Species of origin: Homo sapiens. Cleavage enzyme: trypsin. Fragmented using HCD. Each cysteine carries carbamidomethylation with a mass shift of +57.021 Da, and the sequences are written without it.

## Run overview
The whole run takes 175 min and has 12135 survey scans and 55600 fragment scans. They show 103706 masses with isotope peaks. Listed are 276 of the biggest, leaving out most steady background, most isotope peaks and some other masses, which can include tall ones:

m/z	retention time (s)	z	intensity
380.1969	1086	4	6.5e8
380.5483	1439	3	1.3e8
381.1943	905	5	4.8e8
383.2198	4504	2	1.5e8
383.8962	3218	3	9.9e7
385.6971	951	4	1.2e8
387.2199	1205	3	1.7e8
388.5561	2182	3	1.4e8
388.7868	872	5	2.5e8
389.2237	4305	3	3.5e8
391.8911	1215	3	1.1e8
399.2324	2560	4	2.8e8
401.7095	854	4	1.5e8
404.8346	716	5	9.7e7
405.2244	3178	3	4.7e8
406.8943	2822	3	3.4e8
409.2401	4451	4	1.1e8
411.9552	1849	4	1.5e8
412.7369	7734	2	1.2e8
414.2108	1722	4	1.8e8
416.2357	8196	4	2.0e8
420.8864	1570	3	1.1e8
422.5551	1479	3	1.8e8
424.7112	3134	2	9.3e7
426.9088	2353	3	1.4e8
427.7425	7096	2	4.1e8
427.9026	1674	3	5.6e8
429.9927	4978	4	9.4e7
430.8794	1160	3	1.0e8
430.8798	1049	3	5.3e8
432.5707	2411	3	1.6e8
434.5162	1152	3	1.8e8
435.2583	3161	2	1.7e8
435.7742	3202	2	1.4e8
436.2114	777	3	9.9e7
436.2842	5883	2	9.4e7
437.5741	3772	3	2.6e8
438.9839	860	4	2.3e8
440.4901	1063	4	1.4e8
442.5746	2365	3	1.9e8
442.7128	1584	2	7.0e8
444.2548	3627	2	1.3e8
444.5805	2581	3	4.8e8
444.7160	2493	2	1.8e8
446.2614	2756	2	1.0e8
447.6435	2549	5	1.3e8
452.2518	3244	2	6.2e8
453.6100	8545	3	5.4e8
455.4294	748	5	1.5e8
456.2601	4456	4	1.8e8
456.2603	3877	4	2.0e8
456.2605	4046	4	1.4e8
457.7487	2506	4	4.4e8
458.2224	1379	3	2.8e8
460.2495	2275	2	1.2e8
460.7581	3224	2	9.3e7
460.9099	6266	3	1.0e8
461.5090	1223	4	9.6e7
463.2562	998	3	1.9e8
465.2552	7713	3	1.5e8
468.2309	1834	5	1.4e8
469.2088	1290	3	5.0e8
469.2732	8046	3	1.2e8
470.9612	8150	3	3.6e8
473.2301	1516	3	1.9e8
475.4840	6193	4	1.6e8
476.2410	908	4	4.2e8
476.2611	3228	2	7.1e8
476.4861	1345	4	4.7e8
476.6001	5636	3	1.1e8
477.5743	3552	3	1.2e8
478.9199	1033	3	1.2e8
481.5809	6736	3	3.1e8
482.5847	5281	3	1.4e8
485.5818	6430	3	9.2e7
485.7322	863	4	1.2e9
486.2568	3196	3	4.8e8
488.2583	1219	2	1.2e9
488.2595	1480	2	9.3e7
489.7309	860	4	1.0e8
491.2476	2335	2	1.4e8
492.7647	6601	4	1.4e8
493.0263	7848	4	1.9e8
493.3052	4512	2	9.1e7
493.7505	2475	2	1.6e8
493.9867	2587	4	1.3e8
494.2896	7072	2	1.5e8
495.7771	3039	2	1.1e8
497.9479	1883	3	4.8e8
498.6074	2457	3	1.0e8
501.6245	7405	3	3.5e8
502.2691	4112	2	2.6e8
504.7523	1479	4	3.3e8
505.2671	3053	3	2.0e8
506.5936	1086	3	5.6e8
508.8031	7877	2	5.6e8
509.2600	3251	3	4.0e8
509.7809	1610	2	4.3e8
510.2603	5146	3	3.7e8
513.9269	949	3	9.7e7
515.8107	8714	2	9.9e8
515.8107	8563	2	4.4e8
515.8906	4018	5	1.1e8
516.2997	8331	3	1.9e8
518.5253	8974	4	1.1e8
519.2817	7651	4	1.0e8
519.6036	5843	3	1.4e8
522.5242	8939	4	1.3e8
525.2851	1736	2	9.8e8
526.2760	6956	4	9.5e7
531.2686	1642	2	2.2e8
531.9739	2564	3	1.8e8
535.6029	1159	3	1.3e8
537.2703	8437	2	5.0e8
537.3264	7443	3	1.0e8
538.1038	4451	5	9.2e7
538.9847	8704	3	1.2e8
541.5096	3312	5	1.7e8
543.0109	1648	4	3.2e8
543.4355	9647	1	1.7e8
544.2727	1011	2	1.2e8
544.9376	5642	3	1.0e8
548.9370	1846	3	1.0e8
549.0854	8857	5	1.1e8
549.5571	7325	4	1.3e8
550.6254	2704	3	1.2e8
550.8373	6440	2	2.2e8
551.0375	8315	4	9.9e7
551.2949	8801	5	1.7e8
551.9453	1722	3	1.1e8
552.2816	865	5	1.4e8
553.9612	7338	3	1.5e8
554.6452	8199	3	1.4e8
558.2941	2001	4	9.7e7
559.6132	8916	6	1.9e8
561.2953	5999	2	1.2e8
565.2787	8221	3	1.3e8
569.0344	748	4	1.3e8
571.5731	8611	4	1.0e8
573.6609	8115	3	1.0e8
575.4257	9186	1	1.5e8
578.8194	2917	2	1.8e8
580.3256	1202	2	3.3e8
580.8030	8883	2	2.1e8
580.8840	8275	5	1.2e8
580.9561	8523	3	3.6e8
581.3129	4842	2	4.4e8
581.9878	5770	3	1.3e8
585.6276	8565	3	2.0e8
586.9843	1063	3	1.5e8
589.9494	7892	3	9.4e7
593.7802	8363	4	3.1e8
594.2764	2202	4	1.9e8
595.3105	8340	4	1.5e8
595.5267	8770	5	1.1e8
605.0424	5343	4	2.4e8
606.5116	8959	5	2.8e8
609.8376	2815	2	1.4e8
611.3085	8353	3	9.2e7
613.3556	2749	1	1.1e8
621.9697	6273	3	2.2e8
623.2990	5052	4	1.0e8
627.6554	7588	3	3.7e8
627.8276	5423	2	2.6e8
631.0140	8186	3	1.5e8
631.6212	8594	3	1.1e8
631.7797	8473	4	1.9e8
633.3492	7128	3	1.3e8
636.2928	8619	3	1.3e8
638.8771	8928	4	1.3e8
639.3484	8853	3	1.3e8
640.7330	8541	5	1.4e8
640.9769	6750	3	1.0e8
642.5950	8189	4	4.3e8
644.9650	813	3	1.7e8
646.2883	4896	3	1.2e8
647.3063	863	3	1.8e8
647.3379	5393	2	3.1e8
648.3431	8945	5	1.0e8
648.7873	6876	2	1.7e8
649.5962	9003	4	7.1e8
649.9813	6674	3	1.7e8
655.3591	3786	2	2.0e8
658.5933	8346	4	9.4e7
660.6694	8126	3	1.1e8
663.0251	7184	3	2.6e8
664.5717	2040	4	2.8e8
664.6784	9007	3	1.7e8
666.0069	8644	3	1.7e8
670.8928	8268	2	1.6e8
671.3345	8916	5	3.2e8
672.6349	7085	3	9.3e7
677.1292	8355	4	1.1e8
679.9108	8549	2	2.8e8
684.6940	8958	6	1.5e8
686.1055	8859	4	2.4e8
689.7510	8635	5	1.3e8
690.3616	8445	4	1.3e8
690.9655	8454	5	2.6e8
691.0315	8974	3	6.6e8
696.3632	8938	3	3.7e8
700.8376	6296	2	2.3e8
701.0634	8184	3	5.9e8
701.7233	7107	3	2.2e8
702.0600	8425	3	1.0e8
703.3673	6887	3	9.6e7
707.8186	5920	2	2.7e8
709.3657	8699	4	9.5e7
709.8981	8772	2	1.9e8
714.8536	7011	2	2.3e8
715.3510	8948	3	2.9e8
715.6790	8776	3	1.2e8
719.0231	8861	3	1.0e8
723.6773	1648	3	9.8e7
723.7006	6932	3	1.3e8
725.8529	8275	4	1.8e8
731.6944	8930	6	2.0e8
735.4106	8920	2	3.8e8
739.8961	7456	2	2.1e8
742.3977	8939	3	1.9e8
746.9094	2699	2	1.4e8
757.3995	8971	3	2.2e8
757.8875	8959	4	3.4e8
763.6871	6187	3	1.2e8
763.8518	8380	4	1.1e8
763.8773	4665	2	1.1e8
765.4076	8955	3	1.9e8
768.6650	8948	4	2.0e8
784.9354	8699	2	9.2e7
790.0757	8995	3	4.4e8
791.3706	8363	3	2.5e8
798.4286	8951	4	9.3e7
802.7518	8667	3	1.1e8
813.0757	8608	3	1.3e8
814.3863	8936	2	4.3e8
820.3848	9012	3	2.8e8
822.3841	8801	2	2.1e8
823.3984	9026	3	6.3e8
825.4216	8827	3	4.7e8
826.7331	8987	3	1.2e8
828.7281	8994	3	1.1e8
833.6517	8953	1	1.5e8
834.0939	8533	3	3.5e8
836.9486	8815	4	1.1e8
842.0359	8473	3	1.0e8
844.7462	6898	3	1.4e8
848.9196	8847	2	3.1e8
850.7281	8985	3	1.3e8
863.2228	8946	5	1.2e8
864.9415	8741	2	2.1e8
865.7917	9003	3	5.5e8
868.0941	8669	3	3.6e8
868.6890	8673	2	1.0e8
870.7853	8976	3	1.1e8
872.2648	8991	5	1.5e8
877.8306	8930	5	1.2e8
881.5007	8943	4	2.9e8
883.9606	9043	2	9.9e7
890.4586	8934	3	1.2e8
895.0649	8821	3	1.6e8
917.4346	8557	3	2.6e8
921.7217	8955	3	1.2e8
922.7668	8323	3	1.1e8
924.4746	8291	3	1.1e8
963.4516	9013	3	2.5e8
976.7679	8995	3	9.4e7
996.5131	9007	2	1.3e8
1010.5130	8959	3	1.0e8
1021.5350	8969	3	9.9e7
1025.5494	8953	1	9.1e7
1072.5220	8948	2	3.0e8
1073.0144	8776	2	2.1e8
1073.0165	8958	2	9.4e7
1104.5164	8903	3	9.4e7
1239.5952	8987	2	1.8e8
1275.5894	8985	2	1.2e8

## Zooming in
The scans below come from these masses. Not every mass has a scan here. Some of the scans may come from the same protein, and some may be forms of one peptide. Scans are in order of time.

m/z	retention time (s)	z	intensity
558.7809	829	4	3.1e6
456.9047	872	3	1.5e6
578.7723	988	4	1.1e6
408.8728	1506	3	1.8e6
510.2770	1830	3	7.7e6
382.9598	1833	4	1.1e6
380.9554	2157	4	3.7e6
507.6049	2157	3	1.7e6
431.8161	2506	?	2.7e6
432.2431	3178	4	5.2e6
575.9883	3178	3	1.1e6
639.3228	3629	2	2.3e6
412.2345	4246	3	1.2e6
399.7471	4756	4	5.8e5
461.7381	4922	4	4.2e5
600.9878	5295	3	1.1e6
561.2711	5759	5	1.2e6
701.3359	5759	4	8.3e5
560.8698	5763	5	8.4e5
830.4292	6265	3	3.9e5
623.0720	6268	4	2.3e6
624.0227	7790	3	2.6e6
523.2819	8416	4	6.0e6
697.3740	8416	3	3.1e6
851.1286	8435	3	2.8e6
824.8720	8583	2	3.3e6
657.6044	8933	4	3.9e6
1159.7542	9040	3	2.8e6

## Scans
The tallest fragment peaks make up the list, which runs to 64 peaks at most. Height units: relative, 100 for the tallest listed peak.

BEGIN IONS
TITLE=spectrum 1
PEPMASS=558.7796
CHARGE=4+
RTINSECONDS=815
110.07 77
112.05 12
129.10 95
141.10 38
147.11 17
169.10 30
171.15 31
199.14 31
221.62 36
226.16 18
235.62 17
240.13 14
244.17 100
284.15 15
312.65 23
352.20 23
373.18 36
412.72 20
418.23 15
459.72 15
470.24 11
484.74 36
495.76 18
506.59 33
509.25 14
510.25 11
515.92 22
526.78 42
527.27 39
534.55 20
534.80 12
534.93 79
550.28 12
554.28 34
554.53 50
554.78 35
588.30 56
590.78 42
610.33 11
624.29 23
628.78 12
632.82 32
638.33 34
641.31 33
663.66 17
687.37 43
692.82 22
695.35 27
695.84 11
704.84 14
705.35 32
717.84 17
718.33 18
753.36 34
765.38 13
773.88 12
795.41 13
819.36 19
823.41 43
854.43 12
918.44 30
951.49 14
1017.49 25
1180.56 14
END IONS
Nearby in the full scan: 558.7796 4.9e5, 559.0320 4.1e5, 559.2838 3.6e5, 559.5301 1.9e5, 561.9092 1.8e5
Peptide call: RESPPAGQKTPDSGHVSQEPK (prob. 99%)
Protein: Rap1 GTPase-activating protein 1 (RAP1GAP, P47736)
Interpreted peaks:
110.07: Imm-H
129.10: y1-H2O
141.10: internal-PA-CO
147.11: y1
169.10: internal-PA
226.16: y2-H2O
235.62: b4^2+
244.17: y2
284.15: b5^2+
373.18: b3
412.72: y7^2+
470.24: b4
484.74: y9^2+
515.92: b15^3+
526.78: b10^2+
554.28: prec-H2O^4+
554.53: prec-NH3^4+
554.78: prec-NH3^4+ 13C
588.30: y5
590.78: y11^2+
610.33: a6
632.82: b12^2+
638.33: b6
641.31: y12^2+
687.37: y6
695.35: b7
695.84: b14-H2O^2+
704.84: b14^2+
705.35: y13^2+
795.41: a8
823.41: b8
1180.56: y11

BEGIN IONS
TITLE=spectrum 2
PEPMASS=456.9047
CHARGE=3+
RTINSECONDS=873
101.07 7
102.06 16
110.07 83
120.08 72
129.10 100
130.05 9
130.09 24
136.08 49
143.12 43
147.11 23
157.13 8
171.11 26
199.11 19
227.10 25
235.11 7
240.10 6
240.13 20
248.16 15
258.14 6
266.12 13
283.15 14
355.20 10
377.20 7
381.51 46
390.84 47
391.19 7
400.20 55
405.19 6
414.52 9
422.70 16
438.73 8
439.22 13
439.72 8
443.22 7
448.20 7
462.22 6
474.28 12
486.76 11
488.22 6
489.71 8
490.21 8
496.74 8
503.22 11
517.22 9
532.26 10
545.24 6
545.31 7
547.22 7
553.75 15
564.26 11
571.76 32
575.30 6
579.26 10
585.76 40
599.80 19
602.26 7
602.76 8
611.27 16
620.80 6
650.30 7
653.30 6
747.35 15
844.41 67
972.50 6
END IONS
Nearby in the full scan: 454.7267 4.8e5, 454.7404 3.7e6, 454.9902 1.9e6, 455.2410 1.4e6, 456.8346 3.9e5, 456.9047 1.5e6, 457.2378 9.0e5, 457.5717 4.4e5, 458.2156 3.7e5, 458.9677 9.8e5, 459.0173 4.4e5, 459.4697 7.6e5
Peptide call: KLYEDAQM[+15.9949]ARK (prob. 90%)
Protein: Rap guanine nucleotide exchange factor 2 (RAPGEF2, Q9Y4G8) (or a close relative)
Interpreted peaks:
101.07: Imm-Q
102.06: Imm-E
129.10: y1-H2O
130.09: y1-NH3
136.08: Imm-Y
147.11: y1
489.71: b8-NH3^2+
490.21: b8-NH3^2+ 13C
532.26: y9-CH4SO^2+
564.26: y9^2+
620.80: y10^2+

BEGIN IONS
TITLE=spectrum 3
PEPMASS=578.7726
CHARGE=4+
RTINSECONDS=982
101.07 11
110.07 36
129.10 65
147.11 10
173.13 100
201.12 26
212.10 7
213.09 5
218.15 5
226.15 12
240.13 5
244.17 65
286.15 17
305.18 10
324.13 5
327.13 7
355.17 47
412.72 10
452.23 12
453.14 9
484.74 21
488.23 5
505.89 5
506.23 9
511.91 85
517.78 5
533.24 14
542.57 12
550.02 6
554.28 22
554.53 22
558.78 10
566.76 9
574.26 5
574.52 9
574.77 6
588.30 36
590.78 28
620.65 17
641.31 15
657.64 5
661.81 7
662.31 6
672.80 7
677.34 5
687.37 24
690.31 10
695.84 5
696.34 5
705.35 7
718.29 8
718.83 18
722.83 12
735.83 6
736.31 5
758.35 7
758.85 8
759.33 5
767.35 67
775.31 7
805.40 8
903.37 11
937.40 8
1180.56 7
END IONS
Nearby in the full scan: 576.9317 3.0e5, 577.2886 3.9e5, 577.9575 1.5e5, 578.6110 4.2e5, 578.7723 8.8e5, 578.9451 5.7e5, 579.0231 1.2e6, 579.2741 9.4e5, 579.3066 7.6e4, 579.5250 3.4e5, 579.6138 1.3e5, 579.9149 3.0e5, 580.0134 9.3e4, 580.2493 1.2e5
Against scan 1, the neutral mass is about 79.97 Da heavier. Recurring here: scan 1's y5, y6, y7^2+, y9^2+, y11, y11^2+, y12^2+ and y13^2+. Shifted by that mass, divided by the ion's charge: scan 1's b3 to 453.14, b5^2+ to 324.13, b6 to 718.29, b7 to 775.31, b8 to 903.37.
Peptide call: RES[+79.9663]PPAGQKTPDSGHVSQEPK (prob. 99%)
Protein: Rap1 GTPase-activating protein 1 (RAP1GAP, P47736)
Interpreted peaks:
101.07: Imm-Q
110.07: Imm-H
129.10: y1-H2O
147.11: y1
213.09: internal-PD
226.15: y2-H2O
244.17: y2
286.15: b2
324.13: b5^2+
355.17: b3-H3PO4
412.72: y7^2+
452.23: b4-H3PO4
453.14: b3
484.74: y9^2+
517.78: b10-H3PO4^2+
533.24: y10-H2O^2+
542.57: b15^3+
554.28: prec-H3PO4^4+
554.53: prec-H3PO4^4+ 13C
566.76: b10^2+
574.26: prec-H2O^4+
574.52: prec-NH3^4+
574.77: prec-NH3^4+ 13C
588.30: y5
590.78: y11^2+
620.65: y18^3+
641.31: y12^2+
672.80: b12^2+
677.34: b7-H3PO4
687.37: y6
690.31: b19^3+
695.84: b14-H3PO4^2+
696.34: y13-H2O^2+
705.35: y13^2+
718.29: b6
735.83: b14-H2O^2+
736.31: b14-NH3^2+
775.31: b7
805.40: b8-H3PO4
903.37: b8
1180.56: y11

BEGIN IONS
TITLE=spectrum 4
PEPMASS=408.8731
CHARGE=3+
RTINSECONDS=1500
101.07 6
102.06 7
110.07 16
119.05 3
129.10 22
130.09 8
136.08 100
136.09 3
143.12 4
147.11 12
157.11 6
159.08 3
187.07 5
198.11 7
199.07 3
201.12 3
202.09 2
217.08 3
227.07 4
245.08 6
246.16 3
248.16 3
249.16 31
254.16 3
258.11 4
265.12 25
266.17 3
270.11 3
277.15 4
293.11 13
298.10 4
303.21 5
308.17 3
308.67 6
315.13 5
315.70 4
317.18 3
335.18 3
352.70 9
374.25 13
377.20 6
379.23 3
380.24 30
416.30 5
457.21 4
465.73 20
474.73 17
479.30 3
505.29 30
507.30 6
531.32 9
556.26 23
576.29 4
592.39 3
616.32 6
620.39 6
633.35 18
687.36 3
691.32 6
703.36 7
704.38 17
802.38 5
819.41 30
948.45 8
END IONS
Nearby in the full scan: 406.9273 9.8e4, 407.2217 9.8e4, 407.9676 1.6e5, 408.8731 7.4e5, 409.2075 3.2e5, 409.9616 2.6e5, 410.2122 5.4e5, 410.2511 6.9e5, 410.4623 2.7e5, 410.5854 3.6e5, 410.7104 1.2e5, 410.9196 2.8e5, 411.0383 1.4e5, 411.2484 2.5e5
Peptide call: LYEDAQMARK (prob. 99%)
Protein: Rap guanine nucleotide exchange factor 2 (RAPGEF2, Q9Y4G8) (or a close relative)
Interpreted peaks:
101.07: Imm-Q
102.06: Imm-E
129.10: y1-H2O
130.09: y1-NH3
136.08: Imm-Y
147.11: y1
159.08: internal-DA-CO
187.07: internal-DA
217.08: internal-ED-CO
227.07: internal-ED-H2O
245.08: internal-ED
249.16: a2
265.12: internal-YE-CO
277.15: b2
293.11: internal-YE
303.21: y2
308.67: y5-NH3^2+
315.13: internal-DAQ
317.18: y5^2+
352.70: y6^2+
374.25: y3
465.73: y8-H2O^2+
474.73: y8^2+
505.29: y4
556.26: y9^2+
616.32: y5-NH3
633.35: y5
687.36: y6-NH3
704.38: y6
802.38: y7-NH3
819.41: y7
948.45: y8

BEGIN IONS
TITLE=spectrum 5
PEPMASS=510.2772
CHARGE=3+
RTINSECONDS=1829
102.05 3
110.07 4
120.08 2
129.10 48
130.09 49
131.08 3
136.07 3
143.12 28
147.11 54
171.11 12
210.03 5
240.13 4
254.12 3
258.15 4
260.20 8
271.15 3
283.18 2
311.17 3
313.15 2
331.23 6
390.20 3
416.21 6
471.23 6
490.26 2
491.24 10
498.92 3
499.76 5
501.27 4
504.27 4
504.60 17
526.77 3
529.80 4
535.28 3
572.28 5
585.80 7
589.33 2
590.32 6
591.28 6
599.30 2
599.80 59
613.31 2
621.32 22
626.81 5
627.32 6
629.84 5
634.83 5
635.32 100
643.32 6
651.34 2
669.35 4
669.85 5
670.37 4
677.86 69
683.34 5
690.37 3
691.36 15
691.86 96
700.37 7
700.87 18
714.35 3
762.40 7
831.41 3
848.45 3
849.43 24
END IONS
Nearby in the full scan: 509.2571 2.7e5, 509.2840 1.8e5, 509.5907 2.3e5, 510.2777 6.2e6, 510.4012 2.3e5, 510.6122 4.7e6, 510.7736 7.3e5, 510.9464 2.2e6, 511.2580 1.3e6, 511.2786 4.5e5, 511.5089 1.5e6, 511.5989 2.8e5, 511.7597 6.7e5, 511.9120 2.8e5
Peptide call: NRAETAAQRAEALK (prob. 99%)
Protein: Rap1 GTPase-activating protein 1 (RAP1GAP, P47736)
Interpreted peaks:
102.05: Imm-E
129.10: y1-H2O
130.09: y1-NH3
147.11: y1
254.12: b2-NH3
260.20: y2
271.15: b2
313.15: b6-H2O^2+
331.23: y3
471.23: b4
491.24: b9-NH3^2+
499.76: b9^2+
504.27: prec-H2O^3+
504.60: prec-NH3^3+
526.77: b10-NH3^2+
529.80: y10^2+
535.28: b10^2+
572.28: b5
591.28: b11-NH3^2+
599.80: b11^2+
626.81: b12-NH3^2+
629.84: y12^2+
635.32: b12^2+
643.32: b6
683.34: b13-NH3^2+
691.86: b13^2+
714.35: b7

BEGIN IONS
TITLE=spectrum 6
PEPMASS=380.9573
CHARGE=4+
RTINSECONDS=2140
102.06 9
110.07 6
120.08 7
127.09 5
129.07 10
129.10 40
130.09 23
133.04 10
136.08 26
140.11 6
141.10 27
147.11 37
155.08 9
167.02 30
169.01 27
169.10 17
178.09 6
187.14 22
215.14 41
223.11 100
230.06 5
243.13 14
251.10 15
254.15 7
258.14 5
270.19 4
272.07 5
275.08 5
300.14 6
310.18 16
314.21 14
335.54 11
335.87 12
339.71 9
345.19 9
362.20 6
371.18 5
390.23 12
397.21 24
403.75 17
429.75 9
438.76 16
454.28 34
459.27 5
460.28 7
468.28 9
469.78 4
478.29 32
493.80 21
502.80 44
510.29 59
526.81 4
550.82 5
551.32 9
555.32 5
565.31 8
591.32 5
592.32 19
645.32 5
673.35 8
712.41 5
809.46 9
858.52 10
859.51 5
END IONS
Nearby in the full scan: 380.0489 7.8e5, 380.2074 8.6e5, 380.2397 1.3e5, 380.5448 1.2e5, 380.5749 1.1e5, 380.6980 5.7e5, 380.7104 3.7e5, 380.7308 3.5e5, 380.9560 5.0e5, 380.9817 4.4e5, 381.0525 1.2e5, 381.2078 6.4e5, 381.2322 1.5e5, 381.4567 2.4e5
Peptide call: LECNPTARIYRK (prob. 90%)
Protein: Rap1 GTPase-activating protein 1 (RAP1GAP, P47736)
Interpreted peaks:
102.06: Imm-E
129.10: y1-H2O
130.09: y1-NH3
133.04: Imm-C(cam)
136.08: Imm-Y
147.11: y1
215.14: a2
243.13: b2
335.54: y8^3+
335.87: y8^3+ 13C
403.75: y6^2+
454.28: y7^2+
493.80: y8-H2O^2+
502.80: y8^2+
550.82: y9-H2O^2+
551.32: y9-NH3^2+

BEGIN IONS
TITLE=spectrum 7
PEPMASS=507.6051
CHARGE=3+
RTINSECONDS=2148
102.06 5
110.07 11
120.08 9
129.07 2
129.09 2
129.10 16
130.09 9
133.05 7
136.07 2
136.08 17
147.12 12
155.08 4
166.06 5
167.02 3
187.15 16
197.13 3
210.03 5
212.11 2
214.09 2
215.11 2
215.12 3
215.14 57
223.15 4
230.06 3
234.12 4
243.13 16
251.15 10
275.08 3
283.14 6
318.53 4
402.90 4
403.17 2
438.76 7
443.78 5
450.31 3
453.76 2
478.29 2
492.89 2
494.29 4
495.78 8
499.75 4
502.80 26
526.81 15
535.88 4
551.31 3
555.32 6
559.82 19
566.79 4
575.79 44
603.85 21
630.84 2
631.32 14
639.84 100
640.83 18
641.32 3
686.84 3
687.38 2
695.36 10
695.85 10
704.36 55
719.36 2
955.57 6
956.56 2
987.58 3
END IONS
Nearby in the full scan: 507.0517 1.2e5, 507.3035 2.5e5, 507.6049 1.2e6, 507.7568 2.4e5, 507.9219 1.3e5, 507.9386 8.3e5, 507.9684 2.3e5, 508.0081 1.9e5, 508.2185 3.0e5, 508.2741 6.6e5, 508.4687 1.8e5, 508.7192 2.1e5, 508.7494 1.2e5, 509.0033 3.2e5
Same neutral mass as scan 6, in a different charge state and at about the same time. Recurring here: scan 6's b2, y1 and y8^2+.
Peptide call: LECNPTARIYRK (prob. 90%)
Protein: Rap1 GTPase-activating protein 1 (RAP1GAP, P47736)
Interpreted peaks:
136.08: Imm-Y
147.12: y1
215.14: a2
243.13: b2
275.08: internal-CN
403.17: b3
494.29: y8-NH3^2+
502.80: y8^2+
551.31: y9-NH3^2+
559.82: y9^2+
630.84: y10-H2O^2+
631.32: y10-NH3^2+
639.84: y10^2+
695.36: y11-H2O^2+
695.85: y11-NH3^2+
704.36: y11^2+
987.58: y8-NH3

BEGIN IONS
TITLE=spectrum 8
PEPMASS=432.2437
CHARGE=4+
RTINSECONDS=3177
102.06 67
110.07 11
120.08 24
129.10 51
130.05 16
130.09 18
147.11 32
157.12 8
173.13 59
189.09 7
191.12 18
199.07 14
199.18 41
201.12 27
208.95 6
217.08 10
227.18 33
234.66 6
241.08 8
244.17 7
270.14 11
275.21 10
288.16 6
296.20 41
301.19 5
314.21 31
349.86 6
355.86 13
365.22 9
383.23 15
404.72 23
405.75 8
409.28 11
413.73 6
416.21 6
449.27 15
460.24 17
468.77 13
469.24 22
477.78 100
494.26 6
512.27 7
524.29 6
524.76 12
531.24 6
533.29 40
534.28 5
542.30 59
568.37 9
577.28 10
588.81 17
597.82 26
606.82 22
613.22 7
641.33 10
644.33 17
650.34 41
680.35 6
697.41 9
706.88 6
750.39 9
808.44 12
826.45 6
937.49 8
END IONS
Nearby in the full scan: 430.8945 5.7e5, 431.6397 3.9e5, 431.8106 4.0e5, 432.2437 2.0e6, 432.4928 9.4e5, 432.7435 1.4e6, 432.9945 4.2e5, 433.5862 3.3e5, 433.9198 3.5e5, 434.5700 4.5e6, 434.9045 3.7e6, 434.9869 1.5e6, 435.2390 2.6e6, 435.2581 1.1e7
Peptide call: ILSLSEEGSLERHKK (prob. 99%)
Protein: Rap guanine nucleotide exchange factor 2 (RAPGEF2, Q9Y4G8)
Interpreted peaks:
102.06: Imm-E
110.07: Imm-H
129.10: y1-H2O
130.09: y1-NH3
147.11: y1
173.13: internal-LS-CO
189.09: internal-SE-CO
199.07: internal-SE-H2O
199.18: a2
201.12: internal-LS
217.08: internal-SE
227.18: b2
270.14: internal-SLS-H2O
275.21: y2
288.16: internal-SLS
296.20: b3-H2O
314.21: b3
405.75: y6^2+
409.28: b4-H2O
449.27: y7^2+
468.77: y8-H2O^2+
477.78: y8^2+
533.29: y9-H2O^2+
542.30: y9^2+
568.37: y4
597.82: y10-H2O^2+
606.82: y10^2+
641.33: y11-H2O^2+
650.34: y11^2+
697.41: y5
706.88: y12^2+
750.39: y13^2+

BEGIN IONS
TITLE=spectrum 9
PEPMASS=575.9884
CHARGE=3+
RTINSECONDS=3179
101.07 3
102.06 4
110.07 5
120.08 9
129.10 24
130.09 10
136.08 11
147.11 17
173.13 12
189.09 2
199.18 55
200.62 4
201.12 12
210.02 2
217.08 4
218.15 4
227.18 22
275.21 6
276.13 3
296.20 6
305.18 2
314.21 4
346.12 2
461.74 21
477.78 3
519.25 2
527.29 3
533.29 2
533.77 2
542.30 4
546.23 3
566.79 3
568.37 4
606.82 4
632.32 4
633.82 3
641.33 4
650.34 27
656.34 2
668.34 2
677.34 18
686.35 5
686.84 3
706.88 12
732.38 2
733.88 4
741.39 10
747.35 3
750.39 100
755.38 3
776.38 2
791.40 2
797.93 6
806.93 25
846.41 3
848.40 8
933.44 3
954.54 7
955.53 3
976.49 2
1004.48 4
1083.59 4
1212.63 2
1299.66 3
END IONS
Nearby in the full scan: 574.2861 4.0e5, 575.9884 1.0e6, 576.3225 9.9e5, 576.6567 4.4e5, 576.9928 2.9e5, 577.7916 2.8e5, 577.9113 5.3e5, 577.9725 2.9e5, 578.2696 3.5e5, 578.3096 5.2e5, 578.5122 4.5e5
The same neutral mass as scan 8, in a different charge state and at about the same time. Shared peaks include that scan's y2, y4, y8^2+, y9^2+, y10^2+, y11^2+, y12^2+ and y13^2+.
Peptide call: ILSLSEEGSLERHKK (prob. 99%)
Protein: Rap guanine nucleotide exchange factor 2 (RAPGEF2, Q9Y4G8)
Interpreted peaks:
102.06: Imm-E
110.07: Imm-H
129.10: y1-H2O
130.09: y1-NH3
147.11: y1
173.13: internal-LS-CO
189.09: internal-SE-CO
199.18: a2
201.12: internal-LS
217.08: internal-SE
227.18: b2
275.21: y2
296.20: b3-H2O
314.21: b3
346.12: internal-SEE
477.78: y8^2+
533.29: y9-H2O^2+
542.30: y9^2+
568.37: y4
606.82: y10^2+
641.33: y11-H2O^2+
650.34: y11^2+
706.88: y12^2+
741.39: y13-H2O^2+
750.39: y13^2+
797.93: y14-H2O^2+
806.93: y14^2+
954.54: y8
1083.59: y9
1212.63: y10
1299.66: y11

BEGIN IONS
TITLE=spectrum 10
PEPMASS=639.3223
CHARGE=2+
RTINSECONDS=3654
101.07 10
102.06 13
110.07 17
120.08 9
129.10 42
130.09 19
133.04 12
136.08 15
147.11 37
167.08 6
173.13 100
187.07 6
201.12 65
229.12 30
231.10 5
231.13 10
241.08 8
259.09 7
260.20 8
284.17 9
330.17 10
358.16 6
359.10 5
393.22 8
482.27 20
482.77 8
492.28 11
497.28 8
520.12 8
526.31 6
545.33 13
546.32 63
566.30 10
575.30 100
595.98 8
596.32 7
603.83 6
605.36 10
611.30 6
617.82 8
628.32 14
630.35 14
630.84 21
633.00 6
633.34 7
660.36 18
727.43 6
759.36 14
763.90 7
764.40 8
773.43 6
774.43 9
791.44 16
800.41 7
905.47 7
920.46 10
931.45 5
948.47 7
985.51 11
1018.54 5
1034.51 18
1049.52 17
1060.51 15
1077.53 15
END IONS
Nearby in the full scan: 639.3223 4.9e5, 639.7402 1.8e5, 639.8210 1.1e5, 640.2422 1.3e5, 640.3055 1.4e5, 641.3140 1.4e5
Peptide call: VEEEGEIVM[+15.9949]VK (prob. 90%)
Protein: Rap guanine nucleotide exchange factor 2 (RAPGEF2, Q9Y4G8)
Interpreted peaks:
102.06: Imm-E
129.10: y1-H2O
130.09: y1-NH3
147.11: y1
201.12: a2
229.12: b2
330.17: a3
358.16: b3
393.22: y3
492.28: y4
605.36: y5
727.43: y7-CH4SO
791.44: y7
1049.52: y9

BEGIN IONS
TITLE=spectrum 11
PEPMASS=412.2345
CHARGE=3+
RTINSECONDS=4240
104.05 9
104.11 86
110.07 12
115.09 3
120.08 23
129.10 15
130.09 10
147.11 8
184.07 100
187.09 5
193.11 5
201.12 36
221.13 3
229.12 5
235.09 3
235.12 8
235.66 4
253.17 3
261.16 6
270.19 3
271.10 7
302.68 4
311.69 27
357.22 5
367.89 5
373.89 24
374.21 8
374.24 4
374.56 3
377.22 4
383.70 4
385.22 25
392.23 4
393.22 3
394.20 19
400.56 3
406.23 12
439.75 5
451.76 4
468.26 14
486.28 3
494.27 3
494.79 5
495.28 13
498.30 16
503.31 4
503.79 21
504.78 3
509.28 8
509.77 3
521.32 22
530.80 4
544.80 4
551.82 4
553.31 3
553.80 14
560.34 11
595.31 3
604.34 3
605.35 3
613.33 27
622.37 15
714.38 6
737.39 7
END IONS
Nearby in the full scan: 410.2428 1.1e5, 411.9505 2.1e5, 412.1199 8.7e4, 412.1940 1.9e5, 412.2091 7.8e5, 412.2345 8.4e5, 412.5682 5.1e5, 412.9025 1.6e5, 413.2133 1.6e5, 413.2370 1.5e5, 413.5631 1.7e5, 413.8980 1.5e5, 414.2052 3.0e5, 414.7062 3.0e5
Peptide call: DLRIDTFRAK (prob. 99%)
Protein: Peptide chain release factor 1, mitochondrial (MTRF1, O75570)
Interpreted peaks:
120.08: Imm-F
129.10: y1-H2O
130.09: y1-NH3
147.11: y1
193.11: b3^2+
201.12: a2
229.12: b2
261.16: y4^2+
270.19: internal-LR
302.68: y5-H2O^2+
311.69: y5^2+
357.22: a3
373.89: y9^3+
385.22: b3
406.23: prec-H2O^3+
494.79: y8-H2O^2+
495.28: y8-NH3^2+
498.30: b4
503.31: y4-H2O
503.79: y8^2+
509.28: b8^2+
521.32: y4
544.80: b9^2+
551.82: y9-NH3^2+
560.34: y9^2+
613.33: b5
622.37: y5
714.38: b6
737.39: y6

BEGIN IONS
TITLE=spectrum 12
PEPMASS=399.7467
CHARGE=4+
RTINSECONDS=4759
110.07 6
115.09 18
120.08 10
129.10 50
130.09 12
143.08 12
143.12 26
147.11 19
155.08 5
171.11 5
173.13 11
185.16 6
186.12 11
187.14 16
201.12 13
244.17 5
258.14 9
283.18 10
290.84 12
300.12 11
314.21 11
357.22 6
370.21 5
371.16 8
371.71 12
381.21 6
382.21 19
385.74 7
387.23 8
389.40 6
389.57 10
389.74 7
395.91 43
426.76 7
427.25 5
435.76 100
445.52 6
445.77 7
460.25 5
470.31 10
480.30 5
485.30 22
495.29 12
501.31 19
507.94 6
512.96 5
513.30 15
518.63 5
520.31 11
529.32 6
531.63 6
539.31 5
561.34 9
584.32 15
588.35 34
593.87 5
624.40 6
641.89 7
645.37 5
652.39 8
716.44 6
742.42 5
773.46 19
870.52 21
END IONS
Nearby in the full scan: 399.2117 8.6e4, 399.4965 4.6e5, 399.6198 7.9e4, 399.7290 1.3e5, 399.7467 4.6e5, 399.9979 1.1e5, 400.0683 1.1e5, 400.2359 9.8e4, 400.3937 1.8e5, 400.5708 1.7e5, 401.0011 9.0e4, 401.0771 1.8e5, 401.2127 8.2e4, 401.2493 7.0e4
Peptide call: AAGISLIVPGKSPTRK selected as M+1 (prob. 99%)
Protein: Rap1 GTPase-activating protein 1 (RAP1GAP, P47736)
Interpreted peaks:
115.09: a2
129.10: y1-H2O
130.09: y1-NH3
143.08: b2
143.12: internal-GI-CO
147.11: y1
155.08: internal-PG
171.11: internal-GI
173.13: internal-IS-CO
186.12: internal-GK
201.12: internal-IS
258.14: internal-GIS
283.18: internal-PGK
290.84: y8^3+
314.21: internal-ISL
370.21: internal-PGKS
382.21: b5-H2O
387.23: y7^2+
426.76: y8-H2O^2+
427.25: y8-NH3^2+
435.76: y8^2+
485.30: y9^2+
495.29: b6-H2O
501.31: y4
513.30: b6
588.35: y5
641.89: y12^2+
716.44: y6
773.46: y7
870.52: y8

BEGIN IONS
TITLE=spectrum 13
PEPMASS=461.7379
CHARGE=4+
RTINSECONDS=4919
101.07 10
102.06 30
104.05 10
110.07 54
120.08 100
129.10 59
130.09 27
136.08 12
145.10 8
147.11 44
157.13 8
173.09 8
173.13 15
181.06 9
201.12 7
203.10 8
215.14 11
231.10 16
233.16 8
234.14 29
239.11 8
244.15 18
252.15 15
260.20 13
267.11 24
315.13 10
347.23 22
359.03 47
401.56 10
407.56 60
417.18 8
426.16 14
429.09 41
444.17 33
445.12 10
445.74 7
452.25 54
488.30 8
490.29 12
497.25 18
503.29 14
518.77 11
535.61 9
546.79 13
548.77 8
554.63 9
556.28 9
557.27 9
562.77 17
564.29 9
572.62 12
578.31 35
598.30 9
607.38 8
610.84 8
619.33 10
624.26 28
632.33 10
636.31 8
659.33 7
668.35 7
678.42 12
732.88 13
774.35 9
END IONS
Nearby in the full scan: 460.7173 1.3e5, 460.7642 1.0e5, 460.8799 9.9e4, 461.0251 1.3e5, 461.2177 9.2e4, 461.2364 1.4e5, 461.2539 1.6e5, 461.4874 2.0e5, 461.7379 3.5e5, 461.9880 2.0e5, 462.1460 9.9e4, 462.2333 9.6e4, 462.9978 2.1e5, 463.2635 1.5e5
Peptide call: HEIEN[+0.9840]LRAFTEERAK (prob. 99%)
Protein: Inverted formin-2 (INF2, Q27J81)
Interpreted peaks:
102.06: Imm-E
110.07: Imm-H
120.08: Imm-F
129.10: y1-H2O
130.09: y1-NH3
147.11: y1
201.12: y2-NH3
239.11: a2
252.15: y4^2+
267.11: b2
407.56: y10^3+
488.30: internal-LRAF
503.29: y4
556.28: b9^2+
610.84: y10^2+
624.26: b5
632.33: y5
668.35: y11^2+
732.88: y12^2+

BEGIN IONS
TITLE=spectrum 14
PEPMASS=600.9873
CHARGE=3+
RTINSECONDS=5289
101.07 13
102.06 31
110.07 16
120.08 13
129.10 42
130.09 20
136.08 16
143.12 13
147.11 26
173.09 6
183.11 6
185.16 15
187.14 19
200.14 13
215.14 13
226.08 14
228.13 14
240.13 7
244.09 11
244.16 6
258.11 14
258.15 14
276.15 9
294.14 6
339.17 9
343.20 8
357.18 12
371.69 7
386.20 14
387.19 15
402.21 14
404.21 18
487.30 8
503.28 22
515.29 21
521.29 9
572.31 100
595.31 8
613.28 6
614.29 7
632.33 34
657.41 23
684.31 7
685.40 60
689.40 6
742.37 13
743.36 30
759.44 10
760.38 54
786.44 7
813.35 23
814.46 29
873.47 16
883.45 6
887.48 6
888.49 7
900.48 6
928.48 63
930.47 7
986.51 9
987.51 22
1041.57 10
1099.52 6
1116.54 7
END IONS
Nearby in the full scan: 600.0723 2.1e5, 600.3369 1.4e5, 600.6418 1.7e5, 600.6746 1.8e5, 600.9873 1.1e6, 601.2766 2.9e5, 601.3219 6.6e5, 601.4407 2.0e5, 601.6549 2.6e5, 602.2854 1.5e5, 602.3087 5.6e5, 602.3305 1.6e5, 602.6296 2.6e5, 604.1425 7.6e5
Peptide call: RSSAIGIENIQEVQEK (prob. 99%)
Protein: Rap1 GTPase-activating protein 1 (RAP1GAP, P47736)
Interpreted peaks:
101.07: Imm-Q
102.06: Imm-E
129.10: y1-H2O
130.09: y1-NH3
147.11: y1
200.14: internal-NI-CO
226.08: internal-EN-H2O
228.13: internal-NI
244.09: internal-EN
258.11: internal-QE
258.15: y2-H2O
276.15: y2
339.17: internal-IEN-H2O
343.20: b7^2+
357.18: internal-IEN
371.69: y6-H2O^2+
386.20: y3-H2O
387.19: y3-NH3
402.21: b4
404.21: y3
487.30: a5
503.28: y4
515.29: b5
521.29: b10^2+
572.31: b6
595.31: prec-NH3^3+
632.33: y5
657.41: a7
685.40: b7
742.37: y6-H2O
743.36: y6-NH3
760.38: y6
873.47: y7
928.48: b9
987.51: y8
1041.57: b10
1099.52: y9-NH3
1116.54: y9

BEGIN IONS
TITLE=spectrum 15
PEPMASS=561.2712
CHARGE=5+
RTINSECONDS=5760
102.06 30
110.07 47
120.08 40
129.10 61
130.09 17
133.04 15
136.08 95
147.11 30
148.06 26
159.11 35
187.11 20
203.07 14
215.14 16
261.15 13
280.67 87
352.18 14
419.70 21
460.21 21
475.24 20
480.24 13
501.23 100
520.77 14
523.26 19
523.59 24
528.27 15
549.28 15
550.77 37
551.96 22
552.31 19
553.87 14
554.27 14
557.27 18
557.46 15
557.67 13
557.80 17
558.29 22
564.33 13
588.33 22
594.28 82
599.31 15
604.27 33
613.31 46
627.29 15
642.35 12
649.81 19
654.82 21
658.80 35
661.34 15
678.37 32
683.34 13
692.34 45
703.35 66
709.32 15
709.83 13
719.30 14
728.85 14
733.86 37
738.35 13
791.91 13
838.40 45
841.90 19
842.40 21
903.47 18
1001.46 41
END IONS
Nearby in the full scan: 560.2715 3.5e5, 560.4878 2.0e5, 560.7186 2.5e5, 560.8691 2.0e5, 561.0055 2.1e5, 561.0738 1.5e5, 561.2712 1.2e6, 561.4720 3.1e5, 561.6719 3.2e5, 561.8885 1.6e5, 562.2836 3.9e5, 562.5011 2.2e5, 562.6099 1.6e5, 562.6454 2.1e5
Peptide call: GFRGGLDVTHGQTGTESVYCNFRNK selected as M+2 (prob. 99%)
Protein: Rap1 GTPase-activating protein 1 (RAP1GAP, P47736)
Interpreted peaks:
102.06: Imm-E
110.07: Imm-H
120.08: Imm-F
129.10: y1-H2O
130.09: y1-NH3
133.04: Imm-C(cam)
136.08: Imm-Y
147.11: y1
159.11: internal-SV-CO
187.11: internal-SV
352.18: b7^2+
419.70: y6^2+
475.24: b5
501.23: y7^2+
520.77: b10^2+
549.28: b11^2+
550.77: y8^2+
557.27: prec-H2O^5+
557.46: prec-NH3^5+
564.33: y4
588.33: b6
594.28: y9^2+
613.31: b12^2+
654.82: b13-H2O^2+
658.80: y10^2+
661.34: y5-NH3
678.37: y5
683.34: b14-H2O^2+
692.34: b14^2+
703.35: b7
709.32: y11^2+
733.86: b15-H2O^2+
738.35: y19^3+
838.40: y6
841.90: b17-H2O^2+
842.40: b17-NH3^2+
903.47: b9
1001.46: y7

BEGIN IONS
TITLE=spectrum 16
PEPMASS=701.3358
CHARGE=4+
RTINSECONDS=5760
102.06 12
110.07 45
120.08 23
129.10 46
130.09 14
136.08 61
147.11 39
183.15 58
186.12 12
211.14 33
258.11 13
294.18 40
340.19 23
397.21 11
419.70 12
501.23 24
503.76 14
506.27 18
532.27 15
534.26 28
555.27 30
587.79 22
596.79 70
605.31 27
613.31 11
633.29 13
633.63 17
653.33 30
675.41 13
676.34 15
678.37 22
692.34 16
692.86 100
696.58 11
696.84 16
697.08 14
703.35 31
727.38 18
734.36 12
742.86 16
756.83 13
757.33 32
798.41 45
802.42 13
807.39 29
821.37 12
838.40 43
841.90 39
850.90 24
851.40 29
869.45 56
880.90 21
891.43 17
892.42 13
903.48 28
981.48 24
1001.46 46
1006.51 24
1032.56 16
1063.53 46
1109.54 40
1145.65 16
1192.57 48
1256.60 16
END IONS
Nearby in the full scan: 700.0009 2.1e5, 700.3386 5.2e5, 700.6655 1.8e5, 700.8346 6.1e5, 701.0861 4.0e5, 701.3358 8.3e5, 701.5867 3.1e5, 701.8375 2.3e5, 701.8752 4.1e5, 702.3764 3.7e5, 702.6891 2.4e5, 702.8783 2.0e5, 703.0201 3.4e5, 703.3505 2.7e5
Peptide call: GFRGGLDVTHGQTGTESVYCNFRNK selected as M+2 (prob. 99%)
Protein: Rap1 GTPase-activating protein 1 (RAP1GAP, P47736)
Interpreted peaks:
102.06: Imm-E
110.07: Imm-H
120.08: Imm-F
129.10: y1-H2O
130.09: y1-NH3
136.08: Imm-Y
147.11: y1
419.70: y6^2+
501.23: y7^2+
613.31: b12^2+
633.29: y16^3+
633.63: y16^3+ 13C
678.37: y5
692.34: b14^2+
696.58: prec-NH3^4+
696.84: prec-NH3^4+ 13C
703.35: b7
742.86: b15^2+
802.42: b8
807.39: b16^2+
821.37: y6-NH3
838.40: y6
841.90: b17-H2O^2+
850.90: b17^2+
851.40: b17^2+ 13C
880.90: y15^2+
891.43: b18-H2O^2+
1001.46: y7

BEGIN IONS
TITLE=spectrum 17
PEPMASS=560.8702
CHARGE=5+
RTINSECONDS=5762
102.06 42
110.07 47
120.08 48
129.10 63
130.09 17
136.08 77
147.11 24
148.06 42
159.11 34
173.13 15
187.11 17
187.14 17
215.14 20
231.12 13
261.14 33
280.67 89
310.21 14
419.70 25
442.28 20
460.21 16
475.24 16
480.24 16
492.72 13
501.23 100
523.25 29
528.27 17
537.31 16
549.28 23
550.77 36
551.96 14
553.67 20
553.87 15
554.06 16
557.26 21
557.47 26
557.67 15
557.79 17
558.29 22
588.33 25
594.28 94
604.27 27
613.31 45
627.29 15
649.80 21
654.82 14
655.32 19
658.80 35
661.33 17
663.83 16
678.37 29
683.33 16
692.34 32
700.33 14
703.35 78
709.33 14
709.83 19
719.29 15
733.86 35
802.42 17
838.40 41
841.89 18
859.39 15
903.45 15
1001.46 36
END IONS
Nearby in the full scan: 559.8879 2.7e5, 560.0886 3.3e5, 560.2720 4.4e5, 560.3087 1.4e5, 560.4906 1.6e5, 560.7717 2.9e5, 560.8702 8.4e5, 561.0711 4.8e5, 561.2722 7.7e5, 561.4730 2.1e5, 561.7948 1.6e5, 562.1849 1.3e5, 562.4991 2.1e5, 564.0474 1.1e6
Peptide call: GFRGGLDVTHGQTGTESVYCNFRNK (prob. 99%)
Protein: Rap1 GTPase-activating protein 1 (RAP1GAP, P47736)
Interpreted peaks:
102.06: Imm-E
110.07: Imm-H
120.08: Imm-F
129.10: y1-H2O
130.09: y1-NH3
136.08: Imm-Y
147.11: y1
159.11: internal-SV-CO
187.11: internal-SV
419.70: y6^2+
475.24: b5
492.72: y7-NH3^2+
501.23: y7^2+
549.28: b11^2+
550.77: y8^2+
557.26: prec-H2O^5+
557.47: prec-NH3^5+
557.67: prec-NH3^5+ 13C
588.33: b6
594.28: y9^2+
613.31: b12^2+
649.80: y10-H2O^2+
654.82: b13-H2O^2+
655.32: b13-NH3^2+
658.80: y10^2+
663.83: b13^2+
678.37: y5
683.33: b14-H2O^2+
692.34: b14^2+
700.33: y11-H2O^2+
703.35: b7
709.33: y11^2+
709.83: y11^2+ 13C
733.86: b15-H2O^2+
802.42: b8
838.40: y6
841.89: b17-H2O^2+
1001.46: y7

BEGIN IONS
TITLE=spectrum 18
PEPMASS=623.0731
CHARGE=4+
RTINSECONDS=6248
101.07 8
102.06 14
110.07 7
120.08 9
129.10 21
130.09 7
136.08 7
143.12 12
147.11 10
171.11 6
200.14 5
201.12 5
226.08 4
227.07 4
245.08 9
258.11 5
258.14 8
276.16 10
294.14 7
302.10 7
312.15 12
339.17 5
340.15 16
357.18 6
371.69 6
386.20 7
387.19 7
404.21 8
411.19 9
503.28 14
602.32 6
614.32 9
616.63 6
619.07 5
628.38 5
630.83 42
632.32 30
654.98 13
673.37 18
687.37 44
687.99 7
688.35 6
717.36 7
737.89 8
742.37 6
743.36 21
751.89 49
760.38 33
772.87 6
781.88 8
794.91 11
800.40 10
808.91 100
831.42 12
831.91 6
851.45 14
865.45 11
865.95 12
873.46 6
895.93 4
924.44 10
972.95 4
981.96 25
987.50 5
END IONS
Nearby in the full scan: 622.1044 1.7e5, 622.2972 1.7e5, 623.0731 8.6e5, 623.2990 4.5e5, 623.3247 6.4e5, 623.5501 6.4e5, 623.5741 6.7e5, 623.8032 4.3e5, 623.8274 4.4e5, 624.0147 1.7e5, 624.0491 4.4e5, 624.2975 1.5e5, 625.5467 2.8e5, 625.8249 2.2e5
Relative to scan 14, this peptide measures about 688.32 Da heavier. Recurring here: that scan's y1, y2, y3, y4, y5 and y6. Shifted by that mass, divided by the ion's charge: that scan's b7^2+ to 687.37 (b14^2+ here), b10^2+ to 865.45 (b17^2+ here).
Peptide call: SGPFGSRRSSAIGIENIQEVQEK (prob. 99%)
Protein: Rap1 GTPase-activating protein 1 (RAP1GAP, P47736)
Interpreted peaks:
101.07: Imm-Q
102.06: Imm-E
120.08: Imm-F
129.10: y1-H2O
130.09: y1-NH3
143.12: internal-IG-CO
147.11: y1
171.11: internal-IG
258.11: internal-QE
258.14: y2-H2O
276.16: y2
339.17: internal-IEN-H2O
357.18: internal-IEN
371.69: y6-H2O^2+
386.20: y3-H2O
387.19: y3-NH3
404.21: y3
503.28: y4
602.32: b12^2+
630.83: b13^2+
632.32: y5
687.37: b14^2+
742.37: y6-H2O
743.36: y6-NH3
751.89: b15^2+
760.38: y6
800.40: b16-NH3^2+
808.91: b16^2+
865.45: b17^2+
865.95: b17^2+ 13C

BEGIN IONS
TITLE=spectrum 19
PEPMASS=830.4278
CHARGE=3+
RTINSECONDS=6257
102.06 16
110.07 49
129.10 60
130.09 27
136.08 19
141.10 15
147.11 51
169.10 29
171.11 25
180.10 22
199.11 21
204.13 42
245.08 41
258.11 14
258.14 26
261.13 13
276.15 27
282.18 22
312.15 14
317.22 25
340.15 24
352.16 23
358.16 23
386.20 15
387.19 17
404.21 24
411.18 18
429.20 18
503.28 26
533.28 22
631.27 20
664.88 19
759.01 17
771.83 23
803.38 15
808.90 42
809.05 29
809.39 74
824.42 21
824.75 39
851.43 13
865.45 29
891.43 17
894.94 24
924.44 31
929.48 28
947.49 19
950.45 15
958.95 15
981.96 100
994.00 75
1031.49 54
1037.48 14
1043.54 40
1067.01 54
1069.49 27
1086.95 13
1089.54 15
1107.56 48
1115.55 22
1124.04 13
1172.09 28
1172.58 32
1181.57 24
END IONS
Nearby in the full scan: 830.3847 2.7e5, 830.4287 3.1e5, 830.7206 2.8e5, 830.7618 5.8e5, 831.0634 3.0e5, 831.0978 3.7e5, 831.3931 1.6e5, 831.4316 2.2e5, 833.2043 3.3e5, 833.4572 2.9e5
The same neutral mass as scan 18, in a different charge state and at about the same time. The peaks in common include scan 18's b16^2+, b17^2+, y1, y2, y3 and y4.
Peptide call: SGPFGSRRSSAIGIENIQEVQEK (prob. 90%)
Protein: Rap1 GTPase-activating protein 1 (RAP1GAP, P47736)
Interpreted peaks:
102.06: Imm-E
129.10: y1-H2O
130.09: y1-NH3
147.11: y1
258.14: y2-H2O
276.15: y2
386.20: y3-H2O
387.19: y3-NH3
404.21: y3
503.28: y4
808.90: b16^2+
824.42: prec-H2O^3+
824.75: prec-NH3^3+
865.45: b17^2+
929.48: b18^2+
994.00: b19^2+
1043.54: b20^2+
1107.56: b21^2+
1172.09: b22^2+

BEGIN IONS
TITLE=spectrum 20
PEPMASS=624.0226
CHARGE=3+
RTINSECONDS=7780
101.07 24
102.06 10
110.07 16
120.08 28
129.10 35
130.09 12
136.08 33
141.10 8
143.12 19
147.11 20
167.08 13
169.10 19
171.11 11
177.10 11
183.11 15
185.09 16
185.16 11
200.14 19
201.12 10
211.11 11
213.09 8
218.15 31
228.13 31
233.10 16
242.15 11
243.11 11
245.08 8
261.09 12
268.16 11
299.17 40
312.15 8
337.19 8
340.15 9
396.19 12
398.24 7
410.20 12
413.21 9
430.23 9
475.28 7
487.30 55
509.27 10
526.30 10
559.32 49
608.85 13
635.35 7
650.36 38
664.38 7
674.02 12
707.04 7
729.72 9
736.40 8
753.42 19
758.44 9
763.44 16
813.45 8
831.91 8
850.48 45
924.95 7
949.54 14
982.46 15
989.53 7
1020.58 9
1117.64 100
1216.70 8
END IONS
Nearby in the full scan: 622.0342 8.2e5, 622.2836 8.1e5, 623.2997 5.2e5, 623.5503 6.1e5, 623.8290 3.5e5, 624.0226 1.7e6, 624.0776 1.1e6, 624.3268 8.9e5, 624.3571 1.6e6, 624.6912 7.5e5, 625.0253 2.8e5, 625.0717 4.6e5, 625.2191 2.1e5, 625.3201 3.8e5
Peptide call: INQGLQVPAVSLYPSRK (prob. 99%)
Protein: Rap guanine nucleotide exchange factor 2 (RAPGEF2, Q9Y4G8)
Interpreted peaks:
101.07: Imm-Q
129.10: y1-H2O
130.09: y1-NH3
136.08: Imm-Y
141.10: internal-PA-CO
143.12: internal-GL-CO
147.11: y1
167.08: internal-PS-H2O
169.10: internal-PA
171.11: internal-GL
183.11: internal-SL-H2O
185.09: internal-PS
200.14: a2
201.12: internal-SL
211.11: b2-NH3
228.13: b2
242.15: internal-LQ
243.11: internal-NQ
268.16: internal-VPA
299.17: internal-QGL
396.19: b4-NH3
398.24: internal-GLQV
413.21: b4
475.28: y8^2+
487.30: y4
509.27: b5-NH3
526.30: b5
559.32: y10^2+
608.85: y11^2+
650.36: y5
664.38: y12-NH3^2+
736.40: b7-NH3
753.42: b7
763.44: y6
813.45: y15-NH3^2+
850.48: b8
949.54: y8
1020.58: b10
1117.64: y10
1216.70: y11

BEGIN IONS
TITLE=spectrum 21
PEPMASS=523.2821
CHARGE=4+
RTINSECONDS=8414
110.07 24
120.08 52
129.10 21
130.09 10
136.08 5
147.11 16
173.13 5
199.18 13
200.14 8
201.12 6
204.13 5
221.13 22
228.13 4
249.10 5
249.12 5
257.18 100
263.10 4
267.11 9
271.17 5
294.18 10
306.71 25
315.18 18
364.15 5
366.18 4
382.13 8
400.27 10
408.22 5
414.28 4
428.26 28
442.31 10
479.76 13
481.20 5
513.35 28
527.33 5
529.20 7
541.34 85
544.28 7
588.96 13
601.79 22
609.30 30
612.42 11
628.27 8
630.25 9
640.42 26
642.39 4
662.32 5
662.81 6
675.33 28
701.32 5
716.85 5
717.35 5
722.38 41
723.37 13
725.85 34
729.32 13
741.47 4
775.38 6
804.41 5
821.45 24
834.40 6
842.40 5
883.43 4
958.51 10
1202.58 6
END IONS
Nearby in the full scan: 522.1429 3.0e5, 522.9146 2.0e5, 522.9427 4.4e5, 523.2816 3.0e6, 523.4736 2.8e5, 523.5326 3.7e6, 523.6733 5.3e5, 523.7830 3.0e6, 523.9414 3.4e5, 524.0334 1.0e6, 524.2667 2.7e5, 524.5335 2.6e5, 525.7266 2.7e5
Peptide call: ASRLIVTFDEHVISNNFK (prob. 99%)
Protein: Rap1 GTPase-activating protein 1 (RAP1GAP, P47736)
Interpreted peaks:
110.07: Imm-H
120.08: Imm-F
129.10: y1-H2O
130.09: y1-NH3
147.11: y1
173.13: internal-VT-CO
201.12: internal-VT
221.13: internal-TF-CO
249.10: internal-EH-H2O
249.12: internal-TF
263.10: internal-FD
267.11: internal-EH
271.17: b5^2+
294.18: y2
315.18: b3
366.18: internal-EHV
382.13: internal-DEH
400.27: a4
408.22: y3
428.26: b4
479.76: y8^2+
481.20: internal-DEHV
513.35: a5
529.20: internal-FDEH
541.34: b5
544.28: y9^2+
601.79: y10^2+
609.30: y5
612.42: a6
640.42: b6
675.33: y11^2+
716.85: y12-H2O^2+
717.35: y12-H2O^2+ 13C
722.38: y6
725.85: y12^2+
775.38: y13^2+
821.45: y7
958.51: y8
1202.58: y10

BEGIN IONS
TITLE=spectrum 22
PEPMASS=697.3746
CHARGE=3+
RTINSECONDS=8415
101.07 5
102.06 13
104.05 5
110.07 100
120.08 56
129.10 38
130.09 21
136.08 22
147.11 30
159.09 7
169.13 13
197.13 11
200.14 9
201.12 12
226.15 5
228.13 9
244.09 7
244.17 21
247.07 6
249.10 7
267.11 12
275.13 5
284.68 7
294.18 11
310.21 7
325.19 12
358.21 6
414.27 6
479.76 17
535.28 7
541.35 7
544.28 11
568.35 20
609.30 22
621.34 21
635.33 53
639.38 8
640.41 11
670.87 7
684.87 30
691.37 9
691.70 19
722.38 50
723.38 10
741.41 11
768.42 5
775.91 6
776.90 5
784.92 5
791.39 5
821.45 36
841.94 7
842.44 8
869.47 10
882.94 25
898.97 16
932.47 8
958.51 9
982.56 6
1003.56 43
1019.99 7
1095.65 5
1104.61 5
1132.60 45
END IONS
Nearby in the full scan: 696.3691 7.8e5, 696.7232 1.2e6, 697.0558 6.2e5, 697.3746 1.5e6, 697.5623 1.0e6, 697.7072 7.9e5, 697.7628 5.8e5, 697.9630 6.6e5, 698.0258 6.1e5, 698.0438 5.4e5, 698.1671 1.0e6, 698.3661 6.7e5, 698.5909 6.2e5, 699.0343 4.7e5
The same neutral mass as scan 21, at another charge and at about the same time. Shared peaks include scan 21's y1, y2, y5, y6, y7, y8, y8^2+ and y9^2+.
Peptide call: ASRLIVTFDEHVISNNFK (prob. 99%)
Protein: Rap1 GTPase-activating protein 1 (RAP1GAP, P47736)
Interpreted peaks:
102.06: Imm-E
110.07: Imm-H
120.08: Imm-F
129.10: y1-H2O
130.09: y1-NH3
147.11: y1
201.12: internal-VT
249.10: internal-EH-H2O
267.11: internal-EH
294.18: y2
479.76: y8^2+
535.28: y9-H2O^2+
541.35: b5
544.28: y9^2+
609.30: y5
635.33: b11^2+
640.41: b6
684.87: b12^2+
691.37: prec-H2O^3+
691.70: prec-NH3^3+
722.38: y6
741.41: b13^2+
784.92: b14^2+
821.45: y7
841.94: b15^2+
842.44: b15^2+ 13C
898.97: b16^2+
958.51: y8
1003.56: b9
1104.61: a10
1132.60: b10

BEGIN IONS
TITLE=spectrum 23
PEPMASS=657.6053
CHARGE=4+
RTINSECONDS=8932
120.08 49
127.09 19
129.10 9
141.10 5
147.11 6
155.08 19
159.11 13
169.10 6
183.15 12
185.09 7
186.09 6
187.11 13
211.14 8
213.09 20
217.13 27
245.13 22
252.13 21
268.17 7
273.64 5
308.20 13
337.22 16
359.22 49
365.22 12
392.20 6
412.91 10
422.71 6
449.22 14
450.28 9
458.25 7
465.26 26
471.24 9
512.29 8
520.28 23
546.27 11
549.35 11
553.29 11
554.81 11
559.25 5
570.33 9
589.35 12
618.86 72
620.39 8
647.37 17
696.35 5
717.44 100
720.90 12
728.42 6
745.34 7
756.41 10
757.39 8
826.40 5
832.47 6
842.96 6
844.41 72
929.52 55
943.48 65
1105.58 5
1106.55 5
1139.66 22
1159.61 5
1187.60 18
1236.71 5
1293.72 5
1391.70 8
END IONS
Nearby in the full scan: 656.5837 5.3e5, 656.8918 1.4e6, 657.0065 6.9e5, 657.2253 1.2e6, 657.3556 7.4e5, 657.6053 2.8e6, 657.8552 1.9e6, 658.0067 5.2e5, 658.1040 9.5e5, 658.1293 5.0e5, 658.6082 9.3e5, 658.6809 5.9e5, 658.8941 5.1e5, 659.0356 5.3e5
Peptide call: VSVTARDDVPFFGPPLPDPAVFRK (prob. 99%)
Protein: Rap1 GTPase-activating protein 1 (RAP1GAP, P47736)
Interpreted peaks:
120.08: Imm-F
127.09: internal-GP-CO
129.10: y1-H2O
147.11: y1
155.08: internal-GP
159.11: a2
169.10: b2-H2O
183.15: internal-PL-CO
185.09: internal-PD-CO
187.11: b2
211.14: internal-PL
213.09: internal-PD
217.13: y3-NH3^2+
245.13: internal-PF
252.13: internal-GPP
268.17: b3-H2O
308.20: internal-PPL
359.22: y6^2+
365.22: internal-GPPL
392.20: internal-PFF
412.91: y11^3+
422.71: b8^2+
449.22: internal-PFFG
450.28: y3
465.26: y8^2+
520.28: internal-PPLPD
546.27: internal-PFFGP
549.35: y4
570.33: y10^2+
618.86: y11^2+
620.39: y5
647.37: y12^2+
696.35: b13^2+
717.44: y6
720.90: y13^2+
826.40: b8-H2O
832.47: y7
842.96: y15^2+
844.41: b8
929.52: y8
943.48: b9
1139.66: y10
1159.61: a11
1187.60: b11
1236.71: y11
1293.72: y12
1391.70: b13

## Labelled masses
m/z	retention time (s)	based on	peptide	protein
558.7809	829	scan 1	RESPPAGQKTPDSGHVSQEPK	RAP1GAP
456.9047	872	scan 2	KLYEDAQM[+15.9949]ARK	RAPGEF2 (or a close relative)
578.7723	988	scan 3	RES[+79.9663]PPAGQKTPDSGHVSQEPK	RAP1GAP
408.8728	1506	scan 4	LYEDAQMARK	RAPGEF2 (or a close relative)
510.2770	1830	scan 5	NRAETAAQRAEALK	RAP1GAP
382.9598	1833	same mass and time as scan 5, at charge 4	NRAETAAQRAEALK	RAP1GAP
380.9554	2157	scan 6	LECNPTARIYRK	RAP1GAP
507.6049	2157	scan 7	LECNPTARIYRK	RAP1GAP
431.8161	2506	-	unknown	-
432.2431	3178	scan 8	ILSLSEEGSLERHKK	RAPGEF2
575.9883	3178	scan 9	ILSLSEEGSLERHKK	RAPGEF2
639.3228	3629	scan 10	VEEEGEIVM[+15.9949]VK	RAPGEF2
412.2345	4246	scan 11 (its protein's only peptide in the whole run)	DLRIDTFRAK	MTRF1 (rests on one peptide)
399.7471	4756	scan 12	AAGISLIVPGKSPTRK selected as M+1	RAP1GAP
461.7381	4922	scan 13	HEIEN[+0.9840]LRAFTEERAK	INF2
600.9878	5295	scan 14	RSSAIGIENIQEVQEK	RAP1GAP
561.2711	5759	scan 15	GFRGGLDVTHGQTGTESVYCNFRNK selected as M+2	RAP1GAP
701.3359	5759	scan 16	GFRGGLDVTHGQTGTESVYCNFRNK selected as M+2	RAP1GAP
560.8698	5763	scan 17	GFRGGLDVTHGQTGTESVYCNFRNK	RAP1GAP
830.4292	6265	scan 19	SGPFGSRRSSAIGIENIQEVQEK	RAP1GAP
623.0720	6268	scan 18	SGPFGSRRSSAIGIENIQEVQEK	RAP1GAP
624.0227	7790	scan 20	INQGLQVPAVSLYPSRK	RAPGEF2
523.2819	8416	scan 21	ASRLIVTFDEHVISNNFK	RAP1GAP
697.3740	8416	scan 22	ASRLIVTFDEHVISNNFK	RAP1GAP
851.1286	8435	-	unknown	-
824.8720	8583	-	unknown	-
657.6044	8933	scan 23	VSVTARDDVPFFGPPLPDPAVFRK	RAP1GAP
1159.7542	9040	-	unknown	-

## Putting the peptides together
- Scans 1, 3, 5, 6, 7, 12, 14, 15, 16, 17, 18, 19, 21, 22 and 23: 9 peptides of Rap1 GTPase-activating protein 1 (RAP1GAP, P47736). These scans cover residues 81-92, 177-194, 238-262, 334-357, 473-488, 490-533 and 550-563 of its 663 residues.
- Scans 2, 4, 8, 9, 10 and 20: 5 peptides of Rap guanine nucleotide exchange factor 2 (RAPGEF2, Q9Y4G8). These scans cover residues 245-255, 966-976, 1050-1066 and 1087-1101 of its 1499 residues. 2 of the peptides could also come from a close relative.